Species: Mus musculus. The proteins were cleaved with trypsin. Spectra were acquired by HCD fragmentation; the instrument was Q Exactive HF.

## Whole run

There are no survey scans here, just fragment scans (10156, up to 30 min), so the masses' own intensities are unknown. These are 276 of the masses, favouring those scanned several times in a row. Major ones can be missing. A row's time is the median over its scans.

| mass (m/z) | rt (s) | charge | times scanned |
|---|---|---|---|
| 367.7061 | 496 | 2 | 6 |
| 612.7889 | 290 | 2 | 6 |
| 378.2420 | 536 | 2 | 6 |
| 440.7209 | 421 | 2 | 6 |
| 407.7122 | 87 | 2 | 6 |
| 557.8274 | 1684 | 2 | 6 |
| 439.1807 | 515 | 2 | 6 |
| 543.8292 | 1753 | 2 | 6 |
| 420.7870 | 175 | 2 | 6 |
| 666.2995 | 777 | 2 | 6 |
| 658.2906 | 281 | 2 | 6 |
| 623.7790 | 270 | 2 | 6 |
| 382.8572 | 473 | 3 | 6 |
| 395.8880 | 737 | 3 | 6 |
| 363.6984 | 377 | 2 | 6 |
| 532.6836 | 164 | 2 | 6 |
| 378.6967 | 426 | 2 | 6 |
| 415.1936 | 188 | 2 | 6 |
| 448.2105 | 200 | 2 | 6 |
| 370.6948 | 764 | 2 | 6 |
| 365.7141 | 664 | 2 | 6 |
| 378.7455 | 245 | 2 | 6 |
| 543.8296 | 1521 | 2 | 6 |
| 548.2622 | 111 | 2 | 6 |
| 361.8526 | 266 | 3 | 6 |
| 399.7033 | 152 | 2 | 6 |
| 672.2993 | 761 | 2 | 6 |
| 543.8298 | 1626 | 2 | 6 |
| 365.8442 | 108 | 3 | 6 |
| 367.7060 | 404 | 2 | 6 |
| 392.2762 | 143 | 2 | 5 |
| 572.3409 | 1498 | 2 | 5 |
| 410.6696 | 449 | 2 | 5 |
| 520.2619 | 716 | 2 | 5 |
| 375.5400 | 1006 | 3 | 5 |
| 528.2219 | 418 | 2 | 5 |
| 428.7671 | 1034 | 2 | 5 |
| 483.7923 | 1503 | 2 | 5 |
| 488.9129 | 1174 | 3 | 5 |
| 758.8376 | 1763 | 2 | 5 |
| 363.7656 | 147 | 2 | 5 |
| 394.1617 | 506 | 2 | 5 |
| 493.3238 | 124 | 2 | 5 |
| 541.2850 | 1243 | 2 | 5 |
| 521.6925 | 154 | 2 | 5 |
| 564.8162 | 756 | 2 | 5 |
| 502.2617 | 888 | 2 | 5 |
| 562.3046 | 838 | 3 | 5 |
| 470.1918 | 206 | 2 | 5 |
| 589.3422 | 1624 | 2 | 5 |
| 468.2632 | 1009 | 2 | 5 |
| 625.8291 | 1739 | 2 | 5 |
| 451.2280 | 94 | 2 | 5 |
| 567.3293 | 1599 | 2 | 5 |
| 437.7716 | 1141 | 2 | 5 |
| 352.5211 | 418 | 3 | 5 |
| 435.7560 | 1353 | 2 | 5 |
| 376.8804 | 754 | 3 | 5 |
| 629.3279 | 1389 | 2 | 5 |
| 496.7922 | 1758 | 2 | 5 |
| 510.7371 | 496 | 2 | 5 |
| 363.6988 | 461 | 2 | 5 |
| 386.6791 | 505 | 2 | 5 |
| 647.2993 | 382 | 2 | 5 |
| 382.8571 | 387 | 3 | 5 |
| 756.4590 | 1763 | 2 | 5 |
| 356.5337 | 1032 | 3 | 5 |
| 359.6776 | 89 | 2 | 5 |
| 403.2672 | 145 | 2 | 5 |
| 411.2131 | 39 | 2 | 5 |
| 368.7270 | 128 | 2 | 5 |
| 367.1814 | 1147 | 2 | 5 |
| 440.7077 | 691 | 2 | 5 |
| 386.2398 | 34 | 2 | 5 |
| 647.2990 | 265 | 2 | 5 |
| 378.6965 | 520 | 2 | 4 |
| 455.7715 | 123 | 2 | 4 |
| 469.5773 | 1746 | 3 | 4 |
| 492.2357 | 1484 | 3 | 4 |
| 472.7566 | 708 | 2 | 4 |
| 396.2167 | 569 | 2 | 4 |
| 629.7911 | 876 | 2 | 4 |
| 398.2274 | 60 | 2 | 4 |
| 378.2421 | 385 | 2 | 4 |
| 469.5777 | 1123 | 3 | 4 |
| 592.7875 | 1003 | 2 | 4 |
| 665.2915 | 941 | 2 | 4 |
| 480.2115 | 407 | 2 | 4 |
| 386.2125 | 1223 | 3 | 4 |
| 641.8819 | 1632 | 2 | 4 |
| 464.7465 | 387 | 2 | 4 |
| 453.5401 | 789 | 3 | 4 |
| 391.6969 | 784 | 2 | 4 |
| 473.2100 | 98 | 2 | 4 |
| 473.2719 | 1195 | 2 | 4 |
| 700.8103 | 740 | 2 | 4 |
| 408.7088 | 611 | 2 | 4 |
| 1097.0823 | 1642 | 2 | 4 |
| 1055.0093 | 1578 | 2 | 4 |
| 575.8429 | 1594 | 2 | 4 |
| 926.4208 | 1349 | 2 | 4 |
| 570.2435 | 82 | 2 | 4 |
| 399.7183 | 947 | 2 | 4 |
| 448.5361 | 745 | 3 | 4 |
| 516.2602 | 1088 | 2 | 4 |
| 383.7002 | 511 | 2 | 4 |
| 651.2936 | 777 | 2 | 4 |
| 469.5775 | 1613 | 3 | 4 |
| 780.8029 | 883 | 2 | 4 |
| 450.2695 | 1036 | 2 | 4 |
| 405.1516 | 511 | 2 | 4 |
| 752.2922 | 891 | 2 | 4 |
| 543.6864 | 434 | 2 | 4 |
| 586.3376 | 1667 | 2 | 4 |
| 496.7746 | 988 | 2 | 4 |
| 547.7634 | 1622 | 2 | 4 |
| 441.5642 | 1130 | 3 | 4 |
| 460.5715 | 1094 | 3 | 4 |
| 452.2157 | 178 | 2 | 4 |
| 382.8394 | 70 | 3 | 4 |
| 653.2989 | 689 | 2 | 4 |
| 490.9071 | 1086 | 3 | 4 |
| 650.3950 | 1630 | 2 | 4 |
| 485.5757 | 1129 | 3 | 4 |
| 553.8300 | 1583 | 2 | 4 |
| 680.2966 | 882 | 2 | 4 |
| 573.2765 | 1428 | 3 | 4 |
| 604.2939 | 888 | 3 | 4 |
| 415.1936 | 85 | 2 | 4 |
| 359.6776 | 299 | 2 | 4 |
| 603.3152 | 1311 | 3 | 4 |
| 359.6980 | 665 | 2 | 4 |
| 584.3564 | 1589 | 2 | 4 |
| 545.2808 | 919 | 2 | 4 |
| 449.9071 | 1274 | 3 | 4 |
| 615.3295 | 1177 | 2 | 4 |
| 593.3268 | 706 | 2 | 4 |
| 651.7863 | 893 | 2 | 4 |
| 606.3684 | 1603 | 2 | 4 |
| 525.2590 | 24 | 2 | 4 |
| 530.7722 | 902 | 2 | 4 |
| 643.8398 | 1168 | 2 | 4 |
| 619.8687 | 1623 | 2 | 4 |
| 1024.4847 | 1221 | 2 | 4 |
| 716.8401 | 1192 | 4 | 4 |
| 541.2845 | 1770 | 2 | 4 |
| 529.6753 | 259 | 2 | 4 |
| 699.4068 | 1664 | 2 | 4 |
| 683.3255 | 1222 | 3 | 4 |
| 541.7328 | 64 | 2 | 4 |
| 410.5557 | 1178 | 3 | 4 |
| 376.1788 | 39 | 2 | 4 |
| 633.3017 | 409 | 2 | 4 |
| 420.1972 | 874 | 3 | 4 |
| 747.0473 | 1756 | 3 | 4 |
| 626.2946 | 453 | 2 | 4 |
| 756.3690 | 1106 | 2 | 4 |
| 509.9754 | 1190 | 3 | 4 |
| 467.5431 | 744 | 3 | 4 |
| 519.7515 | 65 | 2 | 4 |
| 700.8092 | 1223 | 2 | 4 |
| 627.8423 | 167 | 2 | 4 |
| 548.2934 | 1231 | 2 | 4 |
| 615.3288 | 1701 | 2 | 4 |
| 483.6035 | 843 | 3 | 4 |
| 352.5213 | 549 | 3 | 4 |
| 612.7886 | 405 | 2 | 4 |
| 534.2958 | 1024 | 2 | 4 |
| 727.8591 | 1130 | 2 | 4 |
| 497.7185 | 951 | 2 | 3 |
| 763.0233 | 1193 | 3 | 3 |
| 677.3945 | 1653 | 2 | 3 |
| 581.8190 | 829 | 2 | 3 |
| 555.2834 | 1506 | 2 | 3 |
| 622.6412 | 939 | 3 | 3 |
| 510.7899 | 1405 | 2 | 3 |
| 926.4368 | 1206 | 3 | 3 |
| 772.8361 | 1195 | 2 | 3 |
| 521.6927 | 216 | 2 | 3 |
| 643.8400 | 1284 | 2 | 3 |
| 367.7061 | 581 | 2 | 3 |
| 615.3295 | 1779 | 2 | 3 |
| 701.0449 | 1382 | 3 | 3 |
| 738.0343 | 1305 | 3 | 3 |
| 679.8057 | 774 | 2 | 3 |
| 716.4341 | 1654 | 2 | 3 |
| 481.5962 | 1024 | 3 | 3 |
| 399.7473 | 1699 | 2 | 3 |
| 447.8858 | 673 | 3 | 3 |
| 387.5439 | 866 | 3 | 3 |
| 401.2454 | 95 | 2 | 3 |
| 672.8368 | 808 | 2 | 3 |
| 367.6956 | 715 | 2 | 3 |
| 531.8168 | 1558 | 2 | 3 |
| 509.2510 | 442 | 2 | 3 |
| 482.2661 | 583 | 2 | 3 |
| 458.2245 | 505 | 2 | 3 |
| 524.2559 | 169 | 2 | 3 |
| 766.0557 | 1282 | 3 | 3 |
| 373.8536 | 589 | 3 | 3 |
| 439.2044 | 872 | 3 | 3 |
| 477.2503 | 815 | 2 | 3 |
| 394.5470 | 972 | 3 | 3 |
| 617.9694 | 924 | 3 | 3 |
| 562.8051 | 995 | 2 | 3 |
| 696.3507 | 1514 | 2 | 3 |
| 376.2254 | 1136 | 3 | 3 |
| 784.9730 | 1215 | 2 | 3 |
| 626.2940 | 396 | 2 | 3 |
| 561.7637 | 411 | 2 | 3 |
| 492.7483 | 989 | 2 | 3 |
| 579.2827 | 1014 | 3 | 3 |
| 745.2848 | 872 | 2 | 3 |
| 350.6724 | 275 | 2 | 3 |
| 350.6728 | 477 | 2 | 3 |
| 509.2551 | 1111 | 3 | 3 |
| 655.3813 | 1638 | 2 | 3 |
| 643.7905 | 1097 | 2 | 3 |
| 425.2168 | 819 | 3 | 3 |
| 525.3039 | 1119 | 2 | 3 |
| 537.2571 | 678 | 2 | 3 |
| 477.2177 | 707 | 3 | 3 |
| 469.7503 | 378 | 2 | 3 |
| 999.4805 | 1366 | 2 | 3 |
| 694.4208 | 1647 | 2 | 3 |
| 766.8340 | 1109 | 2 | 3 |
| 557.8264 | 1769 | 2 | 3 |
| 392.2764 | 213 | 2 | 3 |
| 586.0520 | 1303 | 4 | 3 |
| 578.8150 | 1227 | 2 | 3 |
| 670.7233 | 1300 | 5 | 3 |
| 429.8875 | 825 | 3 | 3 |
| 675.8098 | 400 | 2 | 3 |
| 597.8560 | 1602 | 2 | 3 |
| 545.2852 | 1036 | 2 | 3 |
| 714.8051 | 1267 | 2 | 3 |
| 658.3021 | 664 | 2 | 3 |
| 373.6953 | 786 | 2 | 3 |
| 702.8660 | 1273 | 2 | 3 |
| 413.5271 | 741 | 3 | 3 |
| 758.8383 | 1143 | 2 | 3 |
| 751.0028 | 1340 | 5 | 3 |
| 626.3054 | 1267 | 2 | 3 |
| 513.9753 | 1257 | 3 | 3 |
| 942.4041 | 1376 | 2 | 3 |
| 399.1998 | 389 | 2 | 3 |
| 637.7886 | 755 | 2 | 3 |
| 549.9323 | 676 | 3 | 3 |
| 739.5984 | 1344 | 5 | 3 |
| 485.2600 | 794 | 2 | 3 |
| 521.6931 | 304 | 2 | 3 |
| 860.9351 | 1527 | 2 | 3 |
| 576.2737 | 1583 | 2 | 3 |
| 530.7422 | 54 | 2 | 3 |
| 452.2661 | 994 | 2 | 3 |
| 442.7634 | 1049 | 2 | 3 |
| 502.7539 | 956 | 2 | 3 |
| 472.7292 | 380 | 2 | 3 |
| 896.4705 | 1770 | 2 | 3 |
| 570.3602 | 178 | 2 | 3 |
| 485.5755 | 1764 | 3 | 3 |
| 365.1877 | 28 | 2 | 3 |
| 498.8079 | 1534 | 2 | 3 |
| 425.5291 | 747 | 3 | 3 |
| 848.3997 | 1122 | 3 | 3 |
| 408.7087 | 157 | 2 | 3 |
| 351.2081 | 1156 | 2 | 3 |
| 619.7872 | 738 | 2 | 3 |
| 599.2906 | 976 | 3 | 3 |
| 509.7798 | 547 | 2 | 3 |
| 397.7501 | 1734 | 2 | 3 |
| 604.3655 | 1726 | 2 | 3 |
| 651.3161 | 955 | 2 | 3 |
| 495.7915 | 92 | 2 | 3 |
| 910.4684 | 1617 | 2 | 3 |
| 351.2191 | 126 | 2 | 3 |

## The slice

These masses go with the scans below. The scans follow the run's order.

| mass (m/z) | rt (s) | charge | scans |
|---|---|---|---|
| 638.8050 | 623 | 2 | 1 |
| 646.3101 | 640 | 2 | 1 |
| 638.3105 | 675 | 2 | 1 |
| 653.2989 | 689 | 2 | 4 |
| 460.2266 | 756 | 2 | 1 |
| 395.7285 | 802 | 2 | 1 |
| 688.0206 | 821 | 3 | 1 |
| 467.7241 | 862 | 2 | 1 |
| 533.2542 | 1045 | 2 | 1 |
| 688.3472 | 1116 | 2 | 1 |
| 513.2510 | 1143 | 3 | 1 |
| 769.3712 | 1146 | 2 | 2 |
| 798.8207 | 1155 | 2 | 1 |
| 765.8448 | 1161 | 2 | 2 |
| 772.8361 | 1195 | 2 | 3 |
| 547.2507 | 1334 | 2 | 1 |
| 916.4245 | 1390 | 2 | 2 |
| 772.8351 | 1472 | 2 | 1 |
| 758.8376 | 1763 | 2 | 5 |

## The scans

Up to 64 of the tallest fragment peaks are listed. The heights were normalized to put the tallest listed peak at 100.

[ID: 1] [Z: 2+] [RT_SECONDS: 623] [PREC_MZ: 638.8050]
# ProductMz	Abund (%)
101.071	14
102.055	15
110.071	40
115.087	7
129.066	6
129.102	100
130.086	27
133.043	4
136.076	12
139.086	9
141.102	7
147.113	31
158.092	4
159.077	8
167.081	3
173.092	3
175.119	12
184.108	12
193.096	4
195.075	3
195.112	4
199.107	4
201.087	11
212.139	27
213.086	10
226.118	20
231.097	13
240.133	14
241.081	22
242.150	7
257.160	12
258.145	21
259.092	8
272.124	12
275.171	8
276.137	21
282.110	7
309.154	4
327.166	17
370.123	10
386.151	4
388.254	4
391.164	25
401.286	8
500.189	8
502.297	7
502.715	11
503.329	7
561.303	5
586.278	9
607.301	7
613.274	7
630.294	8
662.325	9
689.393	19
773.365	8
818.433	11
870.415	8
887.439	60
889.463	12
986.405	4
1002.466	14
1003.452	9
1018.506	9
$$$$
Proposed peptides:
* EEEAEGETVRK, very strong
Annotated peaks: 102.055 = a1, 129.102 = y1-H2O, 130.086 = y1-NH3, 147.113 = y1, 231.097 = a2, 241.081 = b2-H2O, 259.092 = b2, 370.123 = b3-H2O, 503.329 = y4, 630.294 = precursor-NH3(2+), 689.393 = y6, 818.433 = y7, 889.463 = y8, 1018.506 = y9

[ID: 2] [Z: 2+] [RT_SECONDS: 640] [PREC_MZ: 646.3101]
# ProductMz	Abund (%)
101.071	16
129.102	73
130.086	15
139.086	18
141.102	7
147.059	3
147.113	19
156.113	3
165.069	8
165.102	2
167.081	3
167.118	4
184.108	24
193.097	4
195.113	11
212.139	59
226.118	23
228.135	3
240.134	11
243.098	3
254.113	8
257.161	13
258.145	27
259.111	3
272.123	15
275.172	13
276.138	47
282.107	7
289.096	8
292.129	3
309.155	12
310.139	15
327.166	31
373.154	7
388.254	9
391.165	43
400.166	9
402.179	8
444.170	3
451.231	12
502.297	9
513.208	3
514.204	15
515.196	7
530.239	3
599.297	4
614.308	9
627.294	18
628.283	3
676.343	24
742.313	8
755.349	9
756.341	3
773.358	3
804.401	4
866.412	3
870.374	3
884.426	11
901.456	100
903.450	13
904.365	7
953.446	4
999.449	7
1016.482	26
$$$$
Proposed peptides:
* M[Oxidation]KDPQC[Propionamide]NLQK, strong
Annotated peaks: 101.071 = imm(Q), 129.102 = y1-H2O, 130.086 = y1-NH3, 147.113 = y1, 212.139 = b2-CH4SO, 226.118 = internal-PQ, 228.135 = internal-NL, 257.161 = y2-H2O, 258.145 = y2-NH3, 259.111 = b2-NH3, 275.172 = y2, 276.138 = b2, 289.096 = internal-C[Propionamide]N, 327.166 = b3-CH4SO, 373.154 = b3-H2O, 388.254 = y3, 391.165 = b3, 400.166 = internal-PQC[Propionamide], 402.179 = internal-C[Propionamide]NL, 444.170 = b7-NH3(2+), 451.231 = y7(2+), 502.297 = y4, 514.204 = internal-PQC[Propionamide]N, 530.239 = internal-QC[Propionamide]NL, 614.308 = precursor-CH4SO(2+), 627.294 = internal-PQC[Propionamide]NL, 676.343 = y5, 755.349 = internal-PQC[Propionamide]NLQ, 804.401 = y6, 884.426 = y7-NH3, 901.456 = y7, 904.365 = b7, 953.446 = b8-CH4SO, 1016.482 = y8

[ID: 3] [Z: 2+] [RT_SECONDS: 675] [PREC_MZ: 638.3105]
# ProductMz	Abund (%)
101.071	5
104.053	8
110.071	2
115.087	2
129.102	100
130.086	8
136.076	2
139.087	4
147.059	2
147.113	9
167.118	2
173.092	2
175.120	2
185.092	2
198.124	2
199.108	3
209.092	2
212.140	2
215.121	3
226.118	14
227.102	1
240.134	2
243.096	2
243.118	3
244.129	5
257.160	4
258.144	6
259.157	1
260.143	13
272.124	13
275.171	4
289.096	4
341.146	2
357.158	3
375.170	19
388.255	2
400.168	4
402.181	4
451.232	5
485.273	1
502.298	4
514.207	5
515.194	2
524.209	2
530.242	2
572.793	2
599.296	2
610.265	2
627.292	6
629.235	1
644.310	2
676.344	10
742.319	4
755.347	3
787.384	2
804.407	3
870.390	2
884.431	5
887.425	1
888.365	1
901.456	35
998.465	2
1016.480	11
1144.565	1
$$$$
Against scan 2, this peptide measures about 16.00 Da lighter. Recurring here: scan 2's y2, y3, y4, y5, y6, y7, y7(2+) and y8. Shifted by that mass: that scan's b2 to 260.143, b3 to 375.170, b7 to 888.365.
Proposed peptides:
* MKDPQC[Propionamide]NLQK, strong
Annotated peaks: 101.071 = imm(Q), 104.053 = imm(M), 129.102 = y1-H2O, 130.086 = y1-NH3, 147.113 = y1, 198.124 = internal-PQ-CO, 226.118 = internal-PQ, 243.118 = b2-NH3, 244.129 = internal-KD, 257.160 = y2-H2O, 258.144 = y2-NH3, 260.143 = b2, 275.171 = y2, 289.096 = internal-C[Propionamide]N, 341.146 = internal-DPQ, 357.158 = b3-H2O, 375.170 = b3, 388.255 = y3, 400.168 = internal-PQC[Propionamide], 402.181 = internal-C[Propionamide]NL, 451.232 = y7(2+), 485.273 = y4-NH3, 502.298 = y4, 514.207 = internal-PQC[Propionamide]N, 515.194 = internal-DPQC[Propionamide], 530.242 = internal-QC[Propionamide]NL, 572.793 = y9(2+), 627.292 = internal-PQC[Propionamide]NL, 676.344 = y5, 755.347 = internal-PQC[Propionamide]NLQ, 787.384 = y6-NH3, 804.407 = y6, 884.431 = y7-NH3, 888.365 = b7, 901.456 = y7, 998.465 = y8-H2O, 1016.480 = y8

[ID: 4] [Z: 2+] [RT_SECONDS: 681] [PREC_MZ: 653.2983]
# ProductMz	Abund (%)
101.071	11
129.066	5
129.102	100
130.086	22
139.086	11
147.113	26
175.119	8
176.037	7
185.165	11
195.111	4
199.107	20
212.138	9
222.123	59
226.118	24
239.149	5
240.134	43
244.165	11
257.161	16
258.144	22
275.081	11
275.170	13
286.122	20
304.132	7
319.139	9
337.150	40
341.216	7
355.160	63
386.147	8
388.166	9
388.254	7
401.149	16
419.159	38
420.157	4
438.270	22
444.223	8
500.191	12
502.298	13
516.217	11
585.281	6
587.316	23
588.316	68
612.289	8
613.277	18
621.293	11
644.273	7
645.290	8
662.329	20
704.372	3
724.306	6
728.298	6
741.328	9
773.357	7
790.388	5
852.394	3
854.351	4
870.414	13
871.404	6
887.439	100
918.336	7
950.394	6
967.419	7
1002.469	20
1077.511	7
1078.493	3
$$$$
Compared with scan 2, this peptide measures about 13.98 Da heavier. Shared peaks include scan 2's y1, y2, y3 and y4. Shifted by that mass: scan 2's b7 to 918.336.
Proposed peptides:
* [Formyl]-M[Oxidation]KDPQC[Carbamidomethyl]NLQK, strong
Annotated peaks: 101.071 = imm(Q), 129.102 = y1-H2O, 130.086 = y1-NH3, 147.113 = y1, 176.037 = b1, 240.134 = b2-CH4SO, 257.161 = y2-H2O, 258.144 = y2-NH3, 275.170 = y2, 286.122 = b2-H2O, 304.132 = b2, 355.160 = b3-CH4SO, 386.147 = internal-PQC[Carbamidomethyl], 388.166 = internal-C[Carbamidomethyl]NL, 388.254 = y3, 401.149 = b3-H2O, 419.159 = b3, 444.223 = y7(2+), 500.191 = internal-PQC[Carbamidomethyl]N, 502.298 = y4, 516.217 = b4, 613.277 = internal-PQC[Carbamidomethyl]NL, 644.273 = b5, 662.329 = y5, 741.328 = internal-PQC[Carbamidomethyl]NLQ, 773.357 = y6-NH3, 790.388 = y6, 870.414 = y7-NH3, 887.439 = y7, 918.336 = b7, 1002.469 = y8

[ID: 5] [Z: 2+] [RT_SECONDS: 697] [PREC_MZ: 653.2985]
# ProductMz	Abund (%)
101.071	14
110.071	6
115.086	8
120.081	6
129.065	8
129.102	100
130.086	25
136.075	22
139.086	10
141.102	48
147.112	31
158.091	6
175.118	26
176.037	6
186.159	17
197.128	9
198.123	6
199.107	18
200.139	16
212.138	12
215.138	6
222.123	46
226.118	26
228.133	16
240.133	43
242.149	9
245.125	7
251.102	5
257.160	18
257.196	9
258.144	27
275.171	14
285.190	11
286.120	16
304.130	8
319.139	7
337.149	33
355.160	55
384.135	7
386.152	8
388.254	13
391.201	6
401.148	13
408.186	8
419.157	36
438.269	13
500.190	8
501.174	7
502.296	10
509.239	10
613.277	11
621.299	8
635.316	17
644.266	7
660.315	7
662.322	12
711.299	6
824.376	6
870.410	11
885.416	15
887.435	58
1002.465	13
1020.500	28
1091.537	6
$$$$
Same precursor as scan 4 and at about the same time. Shared peaks include that scan's b5, y1, y2, y3, y4, y5, y7 and y8.
Proposed peptides:
* [Formyl]-M[Oxidation]KDPQC[Carbamidomethyl]NLQK, strong
Annotated peaks: 101.071 = imm(Q), 129.102 = y1-H2O, 130.086 = y1-NH3, 147.112 = y1, 176.037 = b1, 240.133 = b2-CH4SO, 257.160 = y2-H2O, 258.144 = y2-NH3, 275.171 = y2, 286.120 = b2-H2O, 304.130 = b2, 355.160 = b3-CH4SO, 388.254 = y3, 401.148 = b3-H2O, 419.157 = b3, 500.190 = internal-PQC[Carbamidomethyl]N, 501.174 = internal-DPQC[Carbamidomethyl], 502.296 = y4, 613.277 = internal-PQC[Carbamidomethyl]NL, 621.299 = precursor-CH4SO(2+), 644.266 = b5, 662.322 = y5, 870.410 = y7-NH3, 887.435 = y7, 1002.465 = y8

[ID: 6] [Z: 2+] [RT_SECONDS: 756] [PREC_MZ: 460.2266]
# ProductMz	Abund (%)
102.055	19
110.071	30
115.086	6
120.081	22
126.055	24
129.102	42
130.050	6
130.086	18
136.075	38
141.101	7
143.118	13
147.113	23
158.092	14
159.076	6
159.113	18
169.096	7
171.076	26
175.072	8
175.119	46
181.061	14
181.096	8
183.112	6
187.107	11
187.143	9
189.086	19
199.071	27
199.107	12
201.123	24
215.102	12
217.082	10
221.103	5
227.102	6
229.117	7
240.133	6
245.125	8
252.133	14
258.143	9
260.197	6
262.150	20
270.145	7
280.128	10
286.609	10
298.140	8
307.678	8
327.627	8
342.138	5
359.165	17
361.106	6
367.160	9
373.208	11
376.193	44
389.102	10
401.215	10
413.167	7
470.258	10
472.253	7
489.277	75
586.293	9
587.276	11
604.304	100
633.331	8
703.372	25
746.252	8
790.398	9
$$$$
Proposed peptides:
* ESVDLNSR, very strong
Annotated peaks: 102.055 = a1, 158.092 = y1-NH3, 159.113 = internal-SV-CO, 169.096 = internal-SV-H2O, 175.119 = y1, 187.107 = internal-SV, 189.086 = a2, 199.071 = b2-H2O, 201.123 = internal-DL-CO, 215.102 = internal-VD, 217.082 = b2, 229.117 = internal-DL, 245.125 = y2-NH3, 262.150 = y2, 298.140 = b3-H2O, 359.165 = y3-NH3, 376.193 = y3, 413.167 = b4-H2O, 472.253 = y4-NH3, 489.277 = y4, 586.293 = y5-H2O, 587.276 = y5-NH3, 604.304 = y5, 703.372 = y6, 790.398 = y7

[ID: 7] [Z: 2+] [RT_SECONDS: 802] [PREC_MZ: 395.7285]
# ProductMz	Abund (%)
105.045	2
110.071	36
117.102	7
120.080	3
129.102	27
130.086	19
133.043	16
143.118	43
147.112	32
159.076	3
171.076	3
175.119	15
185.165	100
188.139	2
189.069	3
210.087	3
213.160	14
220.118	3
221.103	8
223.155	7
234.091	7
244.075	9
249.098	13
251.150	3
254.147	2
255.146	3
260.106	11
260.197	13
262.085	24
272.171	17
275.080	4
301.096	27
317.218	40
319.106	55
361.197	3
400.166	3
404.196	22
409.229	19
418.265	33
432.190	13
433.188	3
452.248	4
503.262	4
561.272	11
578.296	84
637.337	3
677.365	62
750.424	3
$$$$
Proposed peptides:
* IVC[Carbamidomethyl]TGLK, very strong
Annotated peaks: 129.102 = y1-H2O, 130.086 = y1-NH3, 133.043 = imm(C(cam)), 147.112 = y1, 159.076 = internal-TG, 185.165 = a2, 213.160 = b2, 234.091 = internal-C[Carbamidomethyl]T-CO, 244.075 = internal-C[Carbamidomethyl]T-H2O, 260.106 = internal-VC[Carbamidomethyl], 260.197 = y2, 262.085 = internal-C[Carbamidomethyl]T, 301.096 = internal-C[Carbamidomethyl]TG-H2O, 317.218 = y3, 319.106 = internal-C[Carbamidomethyl]TG, 418.265 = y4, 432.190 = internal-C[Carbamidomethyl]TGL, 561.272 = y5-NH3, 578.296 = y5, 677.365 = y6

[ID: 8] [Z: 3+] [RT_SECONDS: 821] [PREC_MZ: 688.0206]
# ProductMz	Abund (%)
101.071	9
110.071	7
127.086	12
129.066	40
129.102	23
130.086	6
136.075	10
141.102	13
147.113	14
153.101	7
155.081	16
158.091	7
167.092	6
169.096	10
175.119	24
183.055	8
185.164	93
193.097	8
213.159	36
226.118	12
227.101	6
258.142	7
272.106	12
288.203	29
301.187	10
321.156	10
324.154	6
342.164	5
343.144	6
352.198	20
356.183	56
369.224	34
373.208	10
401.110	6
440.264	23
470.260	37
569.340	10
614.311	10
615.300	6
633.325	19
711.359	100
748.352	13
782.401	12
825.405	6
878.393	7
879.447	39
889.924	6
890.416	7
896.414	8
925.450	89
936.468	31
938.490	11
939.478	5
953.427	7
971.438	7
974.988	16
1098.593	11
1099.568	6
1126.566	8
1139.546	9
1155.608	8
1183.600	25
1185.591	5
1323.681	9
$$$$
Proposed peptides:
* IVAERPGTNSTGPGPM[Carbamidomethyl]APPR, moderate
Annotated peaks: 127.086 = internal-PG-CO, 141.102 = internal-AP-CO, 155.081 = internal-PG, 158.091 = y1-NH3, 169.096 = internal-AP, 175.119 = y1, 185.164 = a2, 213.159 = b2, 343.144 = internal-GPM[Carbamidomethyl], 352.198 = y3-NH3, 369.224 = y3, 440.264 = y4, 569.340 = b5, 782.401 = y7, 825.405 = y16(2+), 879.447 = y8, 889.924 = y17(2+), 925.450 = y18(2+), 936.468 = y9, 938.490 = b9, 974.988 = y19(2+), 1098.593 = a11, 1126.566 = b11, 1155.608 = a12, 1183.600 = b12

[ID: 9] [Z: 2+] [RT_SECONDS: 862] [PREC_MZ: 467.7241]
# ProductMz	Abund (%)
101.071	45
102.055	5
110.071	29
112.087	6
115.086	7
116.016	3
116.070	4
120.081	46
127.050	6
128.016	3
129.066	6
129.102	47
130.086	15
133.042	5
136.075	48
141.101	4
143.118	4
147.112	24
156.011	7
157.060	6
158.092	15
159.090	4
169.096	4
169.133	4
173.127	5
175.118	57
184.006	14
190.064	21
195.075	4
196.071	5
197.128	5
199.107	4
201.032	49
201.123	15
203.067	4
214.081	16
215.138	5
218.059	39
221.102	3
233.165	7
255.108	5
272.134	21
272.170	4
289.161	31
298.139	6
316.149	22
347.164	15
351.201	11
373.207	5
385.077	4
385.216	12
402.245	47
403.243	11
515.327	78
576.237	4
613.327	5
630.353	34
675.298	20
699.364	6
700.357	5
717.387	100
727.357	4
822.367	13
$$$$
Proposed peptides:
* GC[Carbamidomethyl]SDLLNR, very strong
Annotated peaks: 112.087 = imm(R-NH3), 133.042 = imm(C(cam)), 158.092 = y1-NH3, 175.118 = y1, 190.064 = a2, 203.067 = internal-SD, 218.059 = b2, 272.134 = y2-NH3, 289.161 = y2, 298.139 = internal-SDL-H2O, 316.149 = internal-SDL, 385.216 = y3-NH3, 402.245 = y3, 515.327 = y4, 613.327 = y5-NH3, 630.353 = y5, 700.357 = y6-NH3, 717.387 = y6

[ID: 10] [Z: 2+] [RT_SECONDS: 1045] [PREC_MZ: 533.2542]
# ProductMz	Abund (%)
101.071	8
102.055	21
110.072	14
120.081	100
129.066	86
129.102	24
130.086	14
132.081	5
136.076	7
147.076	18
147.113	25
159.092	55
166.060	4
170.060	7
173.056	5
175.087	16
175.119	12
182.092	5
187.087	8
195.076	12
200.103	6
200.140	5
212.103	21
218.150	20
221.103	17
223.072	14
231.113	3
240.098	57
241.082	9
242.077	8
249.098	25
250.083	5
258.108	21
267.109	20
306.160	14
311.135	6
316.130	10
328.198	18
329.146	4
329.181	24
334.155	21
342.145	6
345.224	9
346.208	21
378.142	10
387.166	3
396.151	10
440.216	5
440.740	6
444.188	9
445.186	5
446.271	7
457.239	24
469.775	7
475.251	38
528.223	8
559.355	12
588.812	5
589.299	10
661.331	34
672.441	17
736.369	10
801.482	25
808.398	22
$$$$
Proposed peptides:
* EQFWEQAK, very strong
Annotated peaks: 101.071 = imm(Q), 102.055 = a1, 120.081 = imm(F), 129.102 = y1-H2O, 130.086 = y1-NH3, 147.113 = y1, 159.092 = imm(W), 200.103 = internal-QA, 200.140 = y2-H2O, 218.150 = y2, 240.098 = b2-H2O, 241.082 = b2-NH3, 258.108 = b2, 306.160 = internal-FW-CO, 311.135 = internal-EQA-H2O, 316.130 = internal-WE, 328.198 = y3-H2O, 329.146 = internal-EQA, 329.181 = y3-NH3, 334.155 = internal-FW, 346.208 = y3, 387.166 = b3-H2O, 444.188 = internal-WEQ, 457.239 = y4-H2O, 475.251 = y4, 661.331 = y5, 808.398 = y6

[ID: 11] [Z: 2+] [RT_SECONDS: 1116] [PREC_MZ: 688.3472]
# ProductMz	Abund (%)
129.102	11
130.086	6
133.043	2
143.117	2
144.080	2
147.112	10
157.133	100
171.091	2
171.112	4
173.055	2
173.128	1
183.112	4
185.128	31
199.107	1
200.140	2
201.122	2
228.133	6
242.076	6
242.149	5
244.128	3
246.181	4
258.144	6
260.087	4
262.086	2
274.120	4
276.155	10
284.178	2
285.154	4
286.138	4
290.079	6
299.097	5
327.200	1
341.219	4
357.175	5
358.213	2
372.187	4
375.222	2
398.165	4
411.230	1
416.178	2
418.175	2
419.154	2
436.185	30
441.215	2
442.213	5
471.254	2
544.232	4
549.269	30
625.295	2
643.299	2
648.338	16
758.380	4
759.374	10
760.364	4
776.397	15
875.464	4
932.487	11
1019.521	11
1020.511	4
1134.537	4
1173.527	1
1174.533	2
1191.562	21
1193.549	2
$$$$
Proposed peptides:
* ALGDSGVQVLC[Carbamidomethyl]EK, very strong
Annotated peaks: 129.102 = y1-H2O, 130.086 = y1-NH3, 133.043 = imm(C(cam)), 143.117 = internal-LG-CO, 147.112 = y1, 157.133 = a2, 171.112 = internal-LG, 173.055 = internal-GD, 185.128 = b2, 200.140 = internal-VQ-CO, 228.133 = internal-VQ, 242.076 = internal-GDS-H2O, 242.149 = b3, 244.128 = internal-SGV, 258.144 = y2-H2O, 260.087 = internal-GDS, 262.086 = internal-C[Carbamidomethyl]E-CO, 274.120 = internal-LC[Carbamidomethyl], 276.155 = y2, 285.154 = internal-GVQ, 286.138 = internal-LGD, 290.079 = internal-C[Carbamidomethyl]E, 327.200 = internal-VQV, 341.219 = internal-QVL, 357.175 = b4, 372.187 = internal-SGVQ, 418.175 = y3-H2O, 419.154 = y3-NH3, 436.185 = y3, 549.269 = y4, 648.338 = y5, 758.380 = y6-H2O, 759.374 = y6-NH3, 776.397 = y6, 875.464 = y7, 932.487 = y8, 1019.521 = y9, 1134.537 = y10, 1174.533 = y11-NH3, 1191.562 = y11

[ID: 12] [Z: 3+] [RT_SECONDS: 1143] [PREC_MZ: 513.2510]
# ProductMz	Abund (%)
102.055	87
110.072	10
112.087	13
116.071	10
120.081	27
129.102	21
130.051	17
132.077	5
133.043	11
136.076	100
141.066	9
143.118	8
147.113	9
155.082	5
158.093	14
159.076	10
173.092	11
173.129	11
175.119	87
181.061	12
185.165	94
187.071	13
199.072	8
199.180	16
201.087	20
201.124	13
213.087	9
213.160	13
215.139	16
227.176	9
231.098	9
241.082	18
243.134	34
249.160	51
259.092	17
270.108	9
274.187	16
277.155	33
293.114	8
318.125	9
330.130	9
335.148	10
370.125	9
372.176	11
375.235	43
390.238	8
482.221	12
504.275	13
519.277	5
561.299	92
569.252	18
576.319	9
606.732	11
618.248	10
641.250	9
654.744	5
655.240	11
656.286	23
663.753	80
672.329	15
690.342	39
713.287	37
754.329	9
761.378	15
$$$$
Proposed peptides:
* YLLEEEAEGETVR, very strong
Annotated peaks: 102.055 = imm(E), 112.087 = imm(R-NH3), 136.076 = imm(Y), 158.093 = y1-NH3, 175.119 = y1, 249.160 = a2, 274.187 = y2, 277.155 = b2, 330.130 = internal-EEA, 372.176 = internal-LEE, 375.235 = y3, 390.238 = b3, 504.275 = y4, 519.277 = b4, 561.299 = y5, 672.329 = y6-H2O, 690.342 = y6, 761.378 = y7

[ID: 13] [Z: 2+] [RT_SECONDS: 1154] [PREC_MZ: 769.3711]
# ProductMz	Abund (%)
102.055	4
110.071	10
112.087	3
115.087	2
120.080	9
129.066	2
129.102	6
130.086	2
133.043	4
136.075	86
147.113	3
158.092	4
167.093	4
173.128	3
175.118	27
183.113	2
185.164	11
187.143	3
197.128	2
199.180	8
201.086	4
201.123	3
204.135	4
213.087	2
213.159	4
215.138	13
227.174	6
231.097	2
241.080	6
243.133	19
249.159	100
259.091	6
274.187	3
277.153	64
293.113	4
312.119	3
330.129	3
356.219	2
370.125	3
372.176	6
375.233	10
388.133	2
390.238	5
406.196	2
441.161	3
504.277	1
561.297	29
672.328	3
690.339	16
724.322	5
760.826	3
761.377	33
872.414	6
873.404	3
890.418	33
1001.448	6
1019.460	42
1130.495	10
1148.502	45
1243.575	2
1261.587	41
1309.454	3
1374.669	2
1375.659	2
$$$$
Same neutral mass as scan 12, at another charge and at about the same time. Shared peaks include that scan's b3, y1, y2, y3, y4, y5, y6 and y7.
Proposed peptides:
* YLLEEEAEGETVR, very strong
Annotated peaks: 102.055 = imm(E), 112.087 = imm(R-NH3), 136.075 = imm(Y), 158.092 = y1-NH3, 173.128 = internal-TV-CO, 175.118 = y1, 183.113 = internal-TV-H2O, 199.180 = internal-LL-CO, 201.086 = internal-EA, 201.123 = internal-TV, 213.087 = internal-ET-H2O, 215.138 = internal-LE-CO, 227.174 = internal-LL, 231.097 = internal-ET, 241.080 = internal-EE-H2O, 243.133 = internal-LE, 249.159 = a2, 259.091 = internal-EE, 274.187 = y2, 277.153 = b2, 312.119 = internal-EEA-H2O, 330.129 = internal-EEA, 356.219 = internal-LLE, 370.125 = internal-EEE-H2O, 372.176 = internal-LEE, 375.233 = y3, 388.133 = internal-EEE, 390.238 = b3, 504.277 = y4, 561.297 = y5, 672.328 = y6-H2O, 690.339 = y6, 761.377 = y7, 872.414 = y8-H2O, 890.418 = y8, 1001.448 = y9-H2O, 1019.460 = y9, 1130.495 = y10-H2O, 1148.502 = y10, 1243.575 = y11-H2O, 1261.587 = y11, 1374.669 = y12

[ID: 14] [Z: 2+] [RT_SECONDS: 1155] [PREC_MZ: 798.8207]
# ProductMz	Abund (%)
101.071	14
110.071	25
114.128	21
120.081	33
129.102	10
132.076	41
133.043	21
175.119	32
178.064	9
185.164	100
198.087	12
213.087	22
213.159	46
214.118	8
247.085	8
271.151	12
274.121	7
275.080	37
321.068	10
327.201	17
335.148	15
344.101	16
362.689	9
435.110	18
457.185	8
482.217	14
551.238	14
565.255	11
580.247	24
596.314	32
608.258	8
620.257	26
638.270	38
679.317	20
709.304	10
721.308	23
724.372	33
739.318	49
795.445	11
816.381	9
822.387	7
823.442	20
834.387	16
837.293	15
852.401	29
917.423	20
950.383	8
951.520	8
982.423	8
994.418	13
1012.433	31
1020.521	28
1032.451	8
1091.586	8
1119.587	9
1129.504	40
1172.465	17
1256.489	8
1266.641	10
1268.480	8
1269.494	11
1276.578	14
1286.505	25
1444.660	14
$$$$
Proposed peptides:
* LVNC[Carbamidomethyl]C[Carbamidomethyl]LTSS[Phospho]FC[Carbamidomethyl]R, strong
Annotated peaks: 120.081 = imm(F), 133.043 = imm(C(cam)), 175.119 = y1, 185.164 = a2, 213.159 = b2, 327.201 = b3, 335.148 = y2, 435.110 = internal-NC[Carbamidomethyl]C[Carbamidomethyl], 482.217 = y3, 551.238 = y4-H3PO4, 638.270 = y5-H3PO4, 739.318 = y6-H3PO4, 837.293 = y6, 852.401 = y7-H3PO4, 950.383 = y7, 1012.433 = y8-H3PO4, 1172.465 = y9-H3PO4, 1286.505 = y10-H3PO4

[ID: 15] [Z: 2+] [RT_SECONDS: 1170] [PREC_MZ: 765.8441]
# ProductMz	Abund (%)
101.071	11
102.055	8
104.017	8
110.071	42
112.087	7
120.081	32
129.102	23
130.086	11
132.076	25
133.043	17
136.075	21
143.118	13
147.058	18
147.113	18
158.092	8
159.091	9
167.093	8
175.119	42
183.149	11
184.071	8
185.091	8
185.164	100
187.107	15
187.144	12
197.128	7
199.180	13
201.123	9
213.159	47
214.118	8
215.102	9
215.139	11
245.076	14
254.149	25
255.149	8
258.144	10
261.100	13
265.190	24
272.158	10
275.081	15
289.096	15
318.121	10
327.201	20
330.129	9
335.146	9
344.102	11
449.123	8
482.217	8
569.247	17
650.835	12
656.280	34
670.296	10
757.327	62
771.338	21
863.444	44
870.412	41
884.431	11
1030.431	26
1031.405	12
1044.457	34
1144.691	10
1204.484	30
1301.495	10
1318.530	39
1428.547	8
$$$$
Compared with scan 14, this peptide measures about 65.95 Da lighter. Shared peaks include that scan's b2, b3, y1, y2 and y3.
Proposed peptides:
* LVNC[Carbamidomethyl]C[Propionamide]LTSSFC[Carbamidomethyl]R, strong
Annotated peaks: 112.087 = imm(R-NH3), 120.081 = imm(F), 133.043 = imm(C(cam)), 158.092 = y1-NH3, 175.119 = y1, 185.164 = a2, 187.144 = internal-LT-CO, 197.128 = internal-LT-H2O, 213.159 = b2, 214.118 = internal-VN, 215.139 = internal-LT, 275.081 = internal-NC[Carbamidomethyl], 318.121 = y2-NH3, 327.201 = b3, 335.146 = y2, 449.123 = internal-NC[Carbamidomethyl]C[Propionamide], 482.217 = y3, 569.247 = y4, 656.280 = y5, 757.327 = y6, 870.412 = y7, 1044.457 = y8, 1204.484 = y9, 1301.495 = y10-NH3, 1318.530 = y10

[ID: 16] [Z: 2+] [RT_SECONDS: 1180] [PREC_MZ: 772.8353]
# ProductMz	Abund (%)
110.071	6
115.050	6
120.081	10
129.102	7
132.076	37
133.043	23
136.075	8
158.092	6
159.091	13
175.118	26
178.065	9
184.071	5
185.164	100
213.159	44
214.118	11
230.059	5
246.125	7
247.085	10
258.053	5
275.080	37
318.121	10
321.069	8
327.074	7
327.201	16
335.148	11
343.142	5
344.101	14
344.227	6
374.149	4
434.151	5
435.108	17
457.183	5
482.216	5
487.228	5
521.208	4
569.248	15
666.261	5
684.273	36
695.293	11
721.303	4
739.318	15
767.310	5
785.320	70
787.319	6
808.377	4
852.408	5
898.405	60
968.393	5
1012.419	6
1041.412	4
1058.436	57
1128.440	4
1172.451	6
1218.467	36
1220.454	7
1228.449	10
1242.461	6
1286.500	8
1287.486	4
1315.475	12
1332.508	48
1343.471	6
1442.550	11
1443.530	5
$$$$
Compared with scan 15, the neutral mass is about 13.98 Da heavier. Recurring here: scan 15's b2, b3, y1, y2, y3 and y4. Shifted by that mass: scan 15's y8 to 1058.436, y9 to 1218.467, y10 to 1332.508.
Proposed peptides:
* LVNC[Carbamidomethyl]C[Carbamidomethyl]LTS[Formyl]SFC[Carbamidomethyl]R, strong
Annotated peaks: 120.081 = imm(F), 133.043 = imm(C(cam)), 158.092 = y1-NH3, 175.118 = y1, 185.164 = a2, 213.159 = b2, 214.118 = internal-VN, 247.085 = internal-NC[Carbamidomethyl]-CO, 275.080 = internal-NC[Carbamidomethyl], 318.121 = y2-NH3, 321.069 = internal-C[Carbamidomethyl]C[Carbamidomethyl], 327.201 = b3, 335.148 = y2, 374.149 = internal-VNC[Carbamidomethyl], 434.151 = internal-C[Carbamidomethyl]C[Carbamidomethyl]L, 435.108 = internal-NC[Carbamidomethyl]C[Carbamidomethyl], 482.216 = y3, 487.228 = b4, 521.208 = y8-NH3(2+), 569.248 = y4, 666.261 = y5-H2O, 684.273 = y5, 767.310 = y6-H2O, 785.320 = y6, 898.405 = y7, 1041.412 = y8-NH3, 1058.436 = y8, 1218.467 = y9, 1315.475 = y10-NH3, 1332.508 = y10

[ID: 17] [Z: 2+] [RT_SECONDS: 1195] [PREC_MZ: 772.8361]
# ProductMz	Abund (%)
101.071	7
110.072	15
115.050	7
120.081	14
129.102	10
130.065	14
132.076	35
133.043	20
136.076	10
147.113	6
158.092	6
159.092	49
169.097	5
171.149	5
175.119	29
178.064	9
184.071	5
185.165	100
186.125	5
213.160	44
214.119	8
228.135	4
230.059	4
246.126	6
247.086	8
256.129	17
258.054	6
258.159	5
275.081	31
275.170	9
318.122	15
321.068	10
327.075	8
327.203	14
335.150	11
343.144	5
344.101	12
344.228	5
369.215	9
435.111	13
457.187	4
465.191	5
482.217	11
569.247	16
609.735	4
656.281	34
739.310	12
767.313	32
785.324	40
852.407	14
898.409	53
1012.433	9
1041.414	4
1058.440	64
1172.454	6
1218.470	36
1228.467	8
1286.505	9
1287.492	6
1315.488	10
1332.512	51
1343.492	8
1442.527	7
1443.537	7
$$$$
Same precursor as scan 16 and at about the same time. A modification may sit on another residue here, which would move the fragments between the two sites. The peaks in common include that scan's y2, y3, y4, y6, y7, y8, y9 and y10.
Proposed peptides:
* LVNC[Carbamidomethyl]C[Carbamidomethyl]LT[Formyl]SSFC[Carbamidomethyl]R, strong
Annotated peaks: 120.081 = imm(F), 133.043 = imm(C(cam)), 158.092 = y1-NH3, 175.119 = y1, 185.165 = a2, 186.125 = internal-VN-CO, 213.160 = b2, 214.119 = internal-VN, 247.086 = internal-NC[Carbamidomethyl]-CO, 275.081 = internal-NC[Carbamidomethyl], 318.122 = y2-NH3, 321.068 = internal-C[Carbamidomethyl]C[Carbamidomethyl], 327.203 = b3, 335.150 = y2, 435.111 = internal-NC[Carbamidomethyl]C[Carbamidomethyl], 465.191 = y3-NH3, 482.217 = y3, 569.247 = y4, 609.735 = y9(2+), 656.281 = y5, 767.313 = y6-H2O, 785.324 = y6, 898.409 = y7, 1041.414 = y8-NH3, 1058.440 = y8, 1218.470 = y9, 1315.488 = y10-NH3, 1332.512 = y10

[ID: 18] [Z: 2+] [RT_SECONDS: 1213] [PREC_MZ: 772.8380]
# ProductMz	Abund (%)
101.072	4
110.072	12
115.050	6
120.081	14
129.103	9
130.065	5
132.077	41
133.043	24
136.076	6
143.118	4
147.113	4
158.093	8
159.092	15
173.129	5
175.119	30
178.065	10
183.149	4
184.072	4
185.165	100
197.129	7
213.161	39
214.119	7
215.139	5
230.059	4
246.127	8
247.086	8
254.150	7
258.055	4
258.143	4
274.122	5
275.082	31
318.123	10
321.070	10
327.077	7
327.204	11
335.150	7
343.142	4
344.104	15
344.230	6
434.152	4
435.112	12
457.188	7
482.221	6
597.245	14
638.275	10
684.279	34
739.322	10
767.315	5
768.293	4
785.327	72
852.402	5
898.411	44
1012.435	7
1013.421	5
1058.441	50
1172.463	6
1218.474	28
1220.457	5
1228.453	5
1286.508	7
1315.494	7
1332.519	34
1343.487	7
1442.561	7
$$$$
The same precursor as scan 17 and at about the same time. A modification may sit on another residue here, which would move the fragments between the two sites. Recurring here: scan 17's y1, y2, y3, y6, y7, y8, y9 and y10.
Proposed peptides:
* LVNC[Carbamidomethyl]C[Carbamidomethyl]LTSS[Formyl]FC[Carbamidomethyl]R, strong
Annotated peaks: 120.081 = imm(F), 133.043 = imm(C(cam)), 158.093 = y1-NH3, 175.119 = y1, 185.165 = a2, 197.129 = internal-LT-H2O, 213.161 = b2, 214.119 = internal-VN, 215.139 = internal-LT, 246.127 = internal-C[Carbamidomethyl]L-CO, 247.086 = internal-NC[Carbamidomethyl]-CO, 274.122 = internal-C[Carbamidomethyl]L, 275.082 = internal-NC[Carbamidomethyl], 318.123 = y2-NH3, 321.070 = internal-C[Carbamidomethyl]C[Carbamidomethyl], 327.204 = b3, 335.150 = y2, 434.152 = internal-C[Carbamidomethyl]C[Carbamidomethyl]L, 435.112 = internal-NC[Carbamidomethyl]C[Carbamidomethyl], 482.221 = y3, 597.245 = y4, 684.279 = y5, 767.315 = y6-H2O, 768.293 = y6-NH3, 785.327 = y6, 898.411 = y7, 1058.441 = y8, 1218.474 = y9, 1315.494 = y10-NH3, 1332.519 = y10

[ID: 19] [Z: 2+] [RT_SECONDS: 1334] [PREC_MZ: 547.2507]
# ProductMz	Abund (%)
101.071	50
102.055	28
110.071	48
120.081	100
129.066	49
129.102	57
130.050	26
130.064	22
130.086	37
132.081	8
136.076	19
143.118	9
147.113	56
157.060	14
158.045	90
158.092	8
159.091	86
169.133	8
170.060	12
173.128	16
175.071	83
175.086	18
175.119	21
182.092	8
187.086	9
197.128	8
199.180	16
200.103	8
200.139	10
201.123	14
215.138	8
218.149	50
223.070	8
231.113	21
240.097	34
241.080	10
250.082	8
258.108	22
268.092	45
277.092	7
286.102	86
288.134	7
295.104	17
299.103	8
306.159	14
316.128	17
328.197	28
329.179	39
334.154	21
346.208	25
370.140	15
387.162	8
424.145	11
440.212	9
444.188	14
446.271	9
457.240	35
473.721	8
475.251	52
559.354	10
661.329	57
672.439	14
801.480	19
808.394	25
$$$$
Against scan 10, this peptide measures about 27.99 Da heavier. The peaks in common include that scan's y1, y2, y3, y4, y5 and y6. Shifted by that mass: scan 10's b2 to 286.102.
Proposed peptides:
* [Formyl]-EQFWEQAK, strong
Annotated peaks: 101.071 = imm(Q), 102.055 = imm(E), 120.081 = imm(F), 129.102 = y1-H2O, 130.050 = a1, 130.086 = y1-NH3, 147.113 = y1, 158.045 = b1, 159.091 = imm(W), 200.103 = internal-QA, 200.139 = y2-H2O, 201.123 = y2-NH3, 218.149 = y2, 258.108 = a2, 268.092 = b2-H2O, 286.102 = b2, 288.134 = internal-WE-CO, 306.159 = internal-FW-CO, 316.128 = internal-WE, 328.197 = y3-H2O, 329.179 = y3-NH3, 334.154 = internal-FW, 346.208 = y3, 444.188 = internal-WEQ, 457.240 = y4-H2O, 475.251 = y4, 661.329 = y5, 808.394 = y6

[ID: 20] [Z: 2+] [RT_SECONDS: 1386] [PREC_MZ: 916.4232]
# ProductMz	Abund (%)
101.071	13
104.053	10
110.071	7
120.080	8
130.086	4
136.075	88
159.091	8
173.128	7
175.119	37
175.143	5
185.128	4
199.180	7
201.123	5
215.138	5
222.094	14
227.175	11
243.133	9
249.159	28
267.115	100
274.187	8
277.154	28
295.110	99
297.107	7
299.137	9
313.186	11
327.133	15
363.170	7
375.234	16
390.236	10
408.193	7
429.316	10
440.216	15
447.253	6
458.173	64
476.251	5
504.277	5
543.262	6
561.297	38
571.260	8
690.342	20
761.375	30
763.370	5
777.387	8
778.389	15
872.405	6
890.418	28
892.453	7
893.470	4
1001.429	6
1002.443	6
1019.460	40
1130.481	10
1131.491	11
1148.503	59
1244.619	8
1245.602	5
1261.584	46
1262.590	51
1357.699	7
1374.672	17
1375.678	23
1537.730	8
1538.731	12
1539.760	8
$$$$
Relative to scan 12, the neutral mass is about 294.10 Da heavier. Recurring here: that scan's y1, y2, y3, y4, y5, y6 and y7. Moved by the same mass: that scan's b2 to 571.260 (b4 here).
Proposed peptides:
* MYYLLEEEAEGETVR, very strong
Annotated peaks: 104.053 = imm(M), 136.075 = imm(Y), 173.128 = internal-TV-CO, 175.119 = y1, 199.180 = internal-LL-CO, 201.123 = internal-TV, 215.138 = internal-LE-CO, 227.175 = internal-LL, 243.133 = internal-LE, 249.159 = internal-YL-CO, 267.115 = a2, 274.187 = y2, 277.154 = internal-YL, 295.110 = b2, 299.137 = internal-YY-CO, 327.133 = internal-YY, 375.234 = y3, 390.236 = internal-YLL, 440.216 = internal-YYL, 458.173 = b3, 504.277 = y4, 543.262 = a4, 561.297 = y5, 571.260 = b4, 690.342 = y6, 761.375 = y7, 872.405 = y8-H2O, 890.418 = y8, 1002.443 = y9-NH3, 1019.460 = y9, 1148.503 = y10, 1261.584 = y11, 1262.590 = y11 M+1, 1374.672 = y12, 1375.678 = y12 M+1, 1537.730 = y13, 1538.731 = y13 M+1

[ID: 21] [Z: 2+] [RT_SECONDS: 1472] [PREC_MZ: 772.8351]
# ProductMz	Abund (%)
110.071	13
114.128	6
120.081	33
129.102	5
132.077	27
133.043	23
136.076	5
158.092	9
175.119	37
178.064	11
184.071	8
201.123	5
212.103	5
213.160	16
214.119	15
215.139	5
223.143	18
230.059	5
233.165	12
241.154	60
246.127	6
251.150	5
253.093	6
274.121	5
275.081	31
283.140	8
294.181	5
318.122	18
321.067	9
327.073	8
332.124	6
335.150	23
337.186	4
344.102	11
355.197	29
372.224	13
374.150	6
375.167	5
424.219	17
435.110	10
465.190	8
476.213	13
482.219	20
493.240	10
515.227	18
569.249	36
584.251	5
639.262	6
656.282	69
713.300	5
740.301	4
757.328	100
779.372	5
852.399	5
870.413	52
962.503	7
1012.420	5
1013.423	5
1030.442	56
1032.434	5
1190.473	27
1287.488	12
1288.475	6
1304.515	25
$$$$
Same precursor as scan 16, but 5 min later. A modification may sit on another residue here, which would move the fragments between the two sites. Recurring here: that scan's y1, y2, y3 and y4.
Proposed peptides:
* [Formyl]-LVNC[Carbamidomethyl]C[Carbamidomethyl]LTSSFC[Carbamidomethyl]R, strong
Annotated peaks: 120.081 = imm(F), 133.043 = imm(C(cam)), 158.092 = y1-NH3, 175.119 = y1, 213.160 = a2, 214.119 = internal-VN, 215.139 = internal-LT, 223.143 = b2-H2O, 241.154 = b2, 246.127 = internal-C[Carbamidomethyl]L-CO, 274.121 = internal-C[Carbamidomethyl]L, 275.081 = internal-NC[Carbamidomethyl], 318.122 = y2-NH3, 321.067 = internal-C[Carbamidomethyl]C[Carbamidomethyl], 335.150 = y2, 337.186 = b3-H2O, 355.197 = b3, 374.150 = internal-VNC[Carbamidomethyl], 375.167 = internal-C[Carbamidomethyl]LT, 435.110 = internal-NC[Carbamidomethyl]C[Carbamidomethyl], 465.190 = y3-NH3, 482.219 = y3, 515.227 = b4, 569.249 = y4, 656.282 = y5, 740.301 = y6-NH3, 757.328 = y6, 852.399 = y7-H2O, 870.413 = y7, 1013.423 = y8-NH3, 1030.442 = y8, 1190.473 = y9, 1287.488 = y10-NH3, 1304.515 = y10

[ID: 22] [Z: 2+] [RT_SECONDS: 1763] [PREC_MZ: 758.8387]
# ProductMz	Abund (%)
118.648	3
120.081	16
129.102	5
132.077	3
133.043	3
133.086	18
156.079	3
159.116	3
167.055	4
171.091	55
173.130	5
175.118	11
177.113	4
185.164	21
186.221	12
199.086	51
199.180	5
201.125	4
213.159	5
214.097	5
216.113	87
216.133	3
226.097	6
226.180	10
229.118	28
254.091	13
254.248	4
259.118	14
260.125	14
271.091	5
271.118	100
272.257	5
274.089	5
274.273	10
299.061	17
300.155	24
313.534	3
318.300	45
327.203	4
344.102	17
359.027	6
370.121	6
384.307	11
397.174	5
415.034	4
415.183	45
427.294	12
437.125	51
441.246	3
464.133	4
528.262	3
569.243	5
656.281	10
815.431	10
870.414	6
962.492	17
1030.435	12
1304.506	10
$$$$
Relative to scan 15, the neutral mass is about 14.01 Da lighter. The peaks in common include that scan's b2, b3, y1, y4, y5 and y7. Shifted by that mass: that scan's y8 to 1030.435, y10 to 1304.506.
Proposed peptides:
* LVNC[Carbamidomethyl]C[Carbamidomethyl]LTSSFC[Carbamidomethyl]R, strong
Annotated peaks: 120.081 = imm(F), 133.043 = imm(C(cam)), 175.118 = y1, 185.164 = a2, 213.159 = b2, 327.203 = b3, 569.243 = y4, 656.281 = y5, 870.414 = y7, 1030.435 = y8, 1304.506 = y10

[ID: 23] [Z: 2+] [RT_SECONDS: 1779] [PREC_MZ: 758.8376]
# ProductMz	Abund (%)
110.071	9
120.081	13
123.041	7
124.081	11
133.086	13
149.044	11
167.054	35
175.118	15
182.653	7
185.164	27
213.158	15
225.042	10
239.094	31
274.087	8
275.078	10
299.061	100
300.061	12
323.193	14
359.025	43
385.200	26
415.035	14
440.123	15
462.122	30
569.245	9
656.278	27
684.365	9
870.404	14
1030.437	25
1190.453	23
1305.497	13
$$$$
The same precursor as scan 22 and at about the same time. Recurring here: that scan's b2, y1, y4, y5, y7 and y8.
Proposed peptides:
* LVNC[Carbamidomethyl]C[Carbamidomethyl]LTSSFC[Carbamidomethyl]R, very strong
Annotated peaks: 120.081 = imm(F), 175.118 = y1, 185.164 = a2, 213.158 = b2, 569.245 = y4, 656.278 = y5, 870.404 = y7, 1030.437 = y8

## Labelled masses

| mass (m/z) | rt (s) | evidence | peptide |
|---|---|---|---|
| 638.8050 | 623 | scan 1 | EEEAEGETVRK |
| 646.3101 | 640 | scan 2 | M[Oxidation]KDPQC[Propionamide]NLQK |
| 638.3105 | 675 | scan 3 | MKDPQC[Propionamide]NLQK |
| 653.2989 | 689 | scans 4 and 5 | [Formyl]-M[Oxidation]KDPQC[Carbamidomethyl]NLQK |
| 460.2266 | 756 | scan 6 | ESVDLNSR |
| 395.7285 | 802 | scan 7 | IVC[Carbamidomethyl]TGLK |
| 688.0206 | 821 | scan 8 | IVAERPGTNSTGPGPM[Carbamidomethyl]APPR (uncertain) |
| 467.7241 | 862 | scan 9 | GC[Carbamidomethyl]SDLLNR |
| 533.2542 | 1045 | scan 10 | EQFWEQAK |
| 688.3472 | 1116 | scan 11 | ALGDSGVQVLC[Carbamidomethyl]EK |
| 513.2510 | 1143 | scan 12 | YLLEEEAEGETVR |
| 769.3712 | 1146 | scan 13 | YLLEEEAEGETVR |
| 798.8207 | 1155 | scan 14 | LVNC[Carbamidomethyl]C[Carbamidomethyl]LTSS[Phospho]FC[Carbamidomethyl]R |
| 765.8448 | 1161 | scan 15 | LVNC[Carbamidomethyl]C[Propionamide]LTSSFC[Carbamidomethyl]R |
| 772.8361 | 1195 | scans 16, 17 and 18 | LVNC[Carbamidomethyl]C[Carbamidomethyl]LT[Formyl]SSFC[Carbamidomethyl]R |
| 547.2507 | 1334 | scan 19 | [Formyl]-EQFWEQAK |
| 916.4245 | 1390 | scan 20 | MYYLLEEEAEGETVR |
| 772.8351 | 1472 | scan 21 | [Formyl]-LVNC[Carbamidomethyl]C[Carbamidomethyl]LTSSFC[Carbamidomethyl]R |
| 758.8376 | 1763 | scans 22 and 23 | LVNC[Carbamidomethyl]C[Carbamidomethyl]LTSSFC[Carbamidomethyl]R |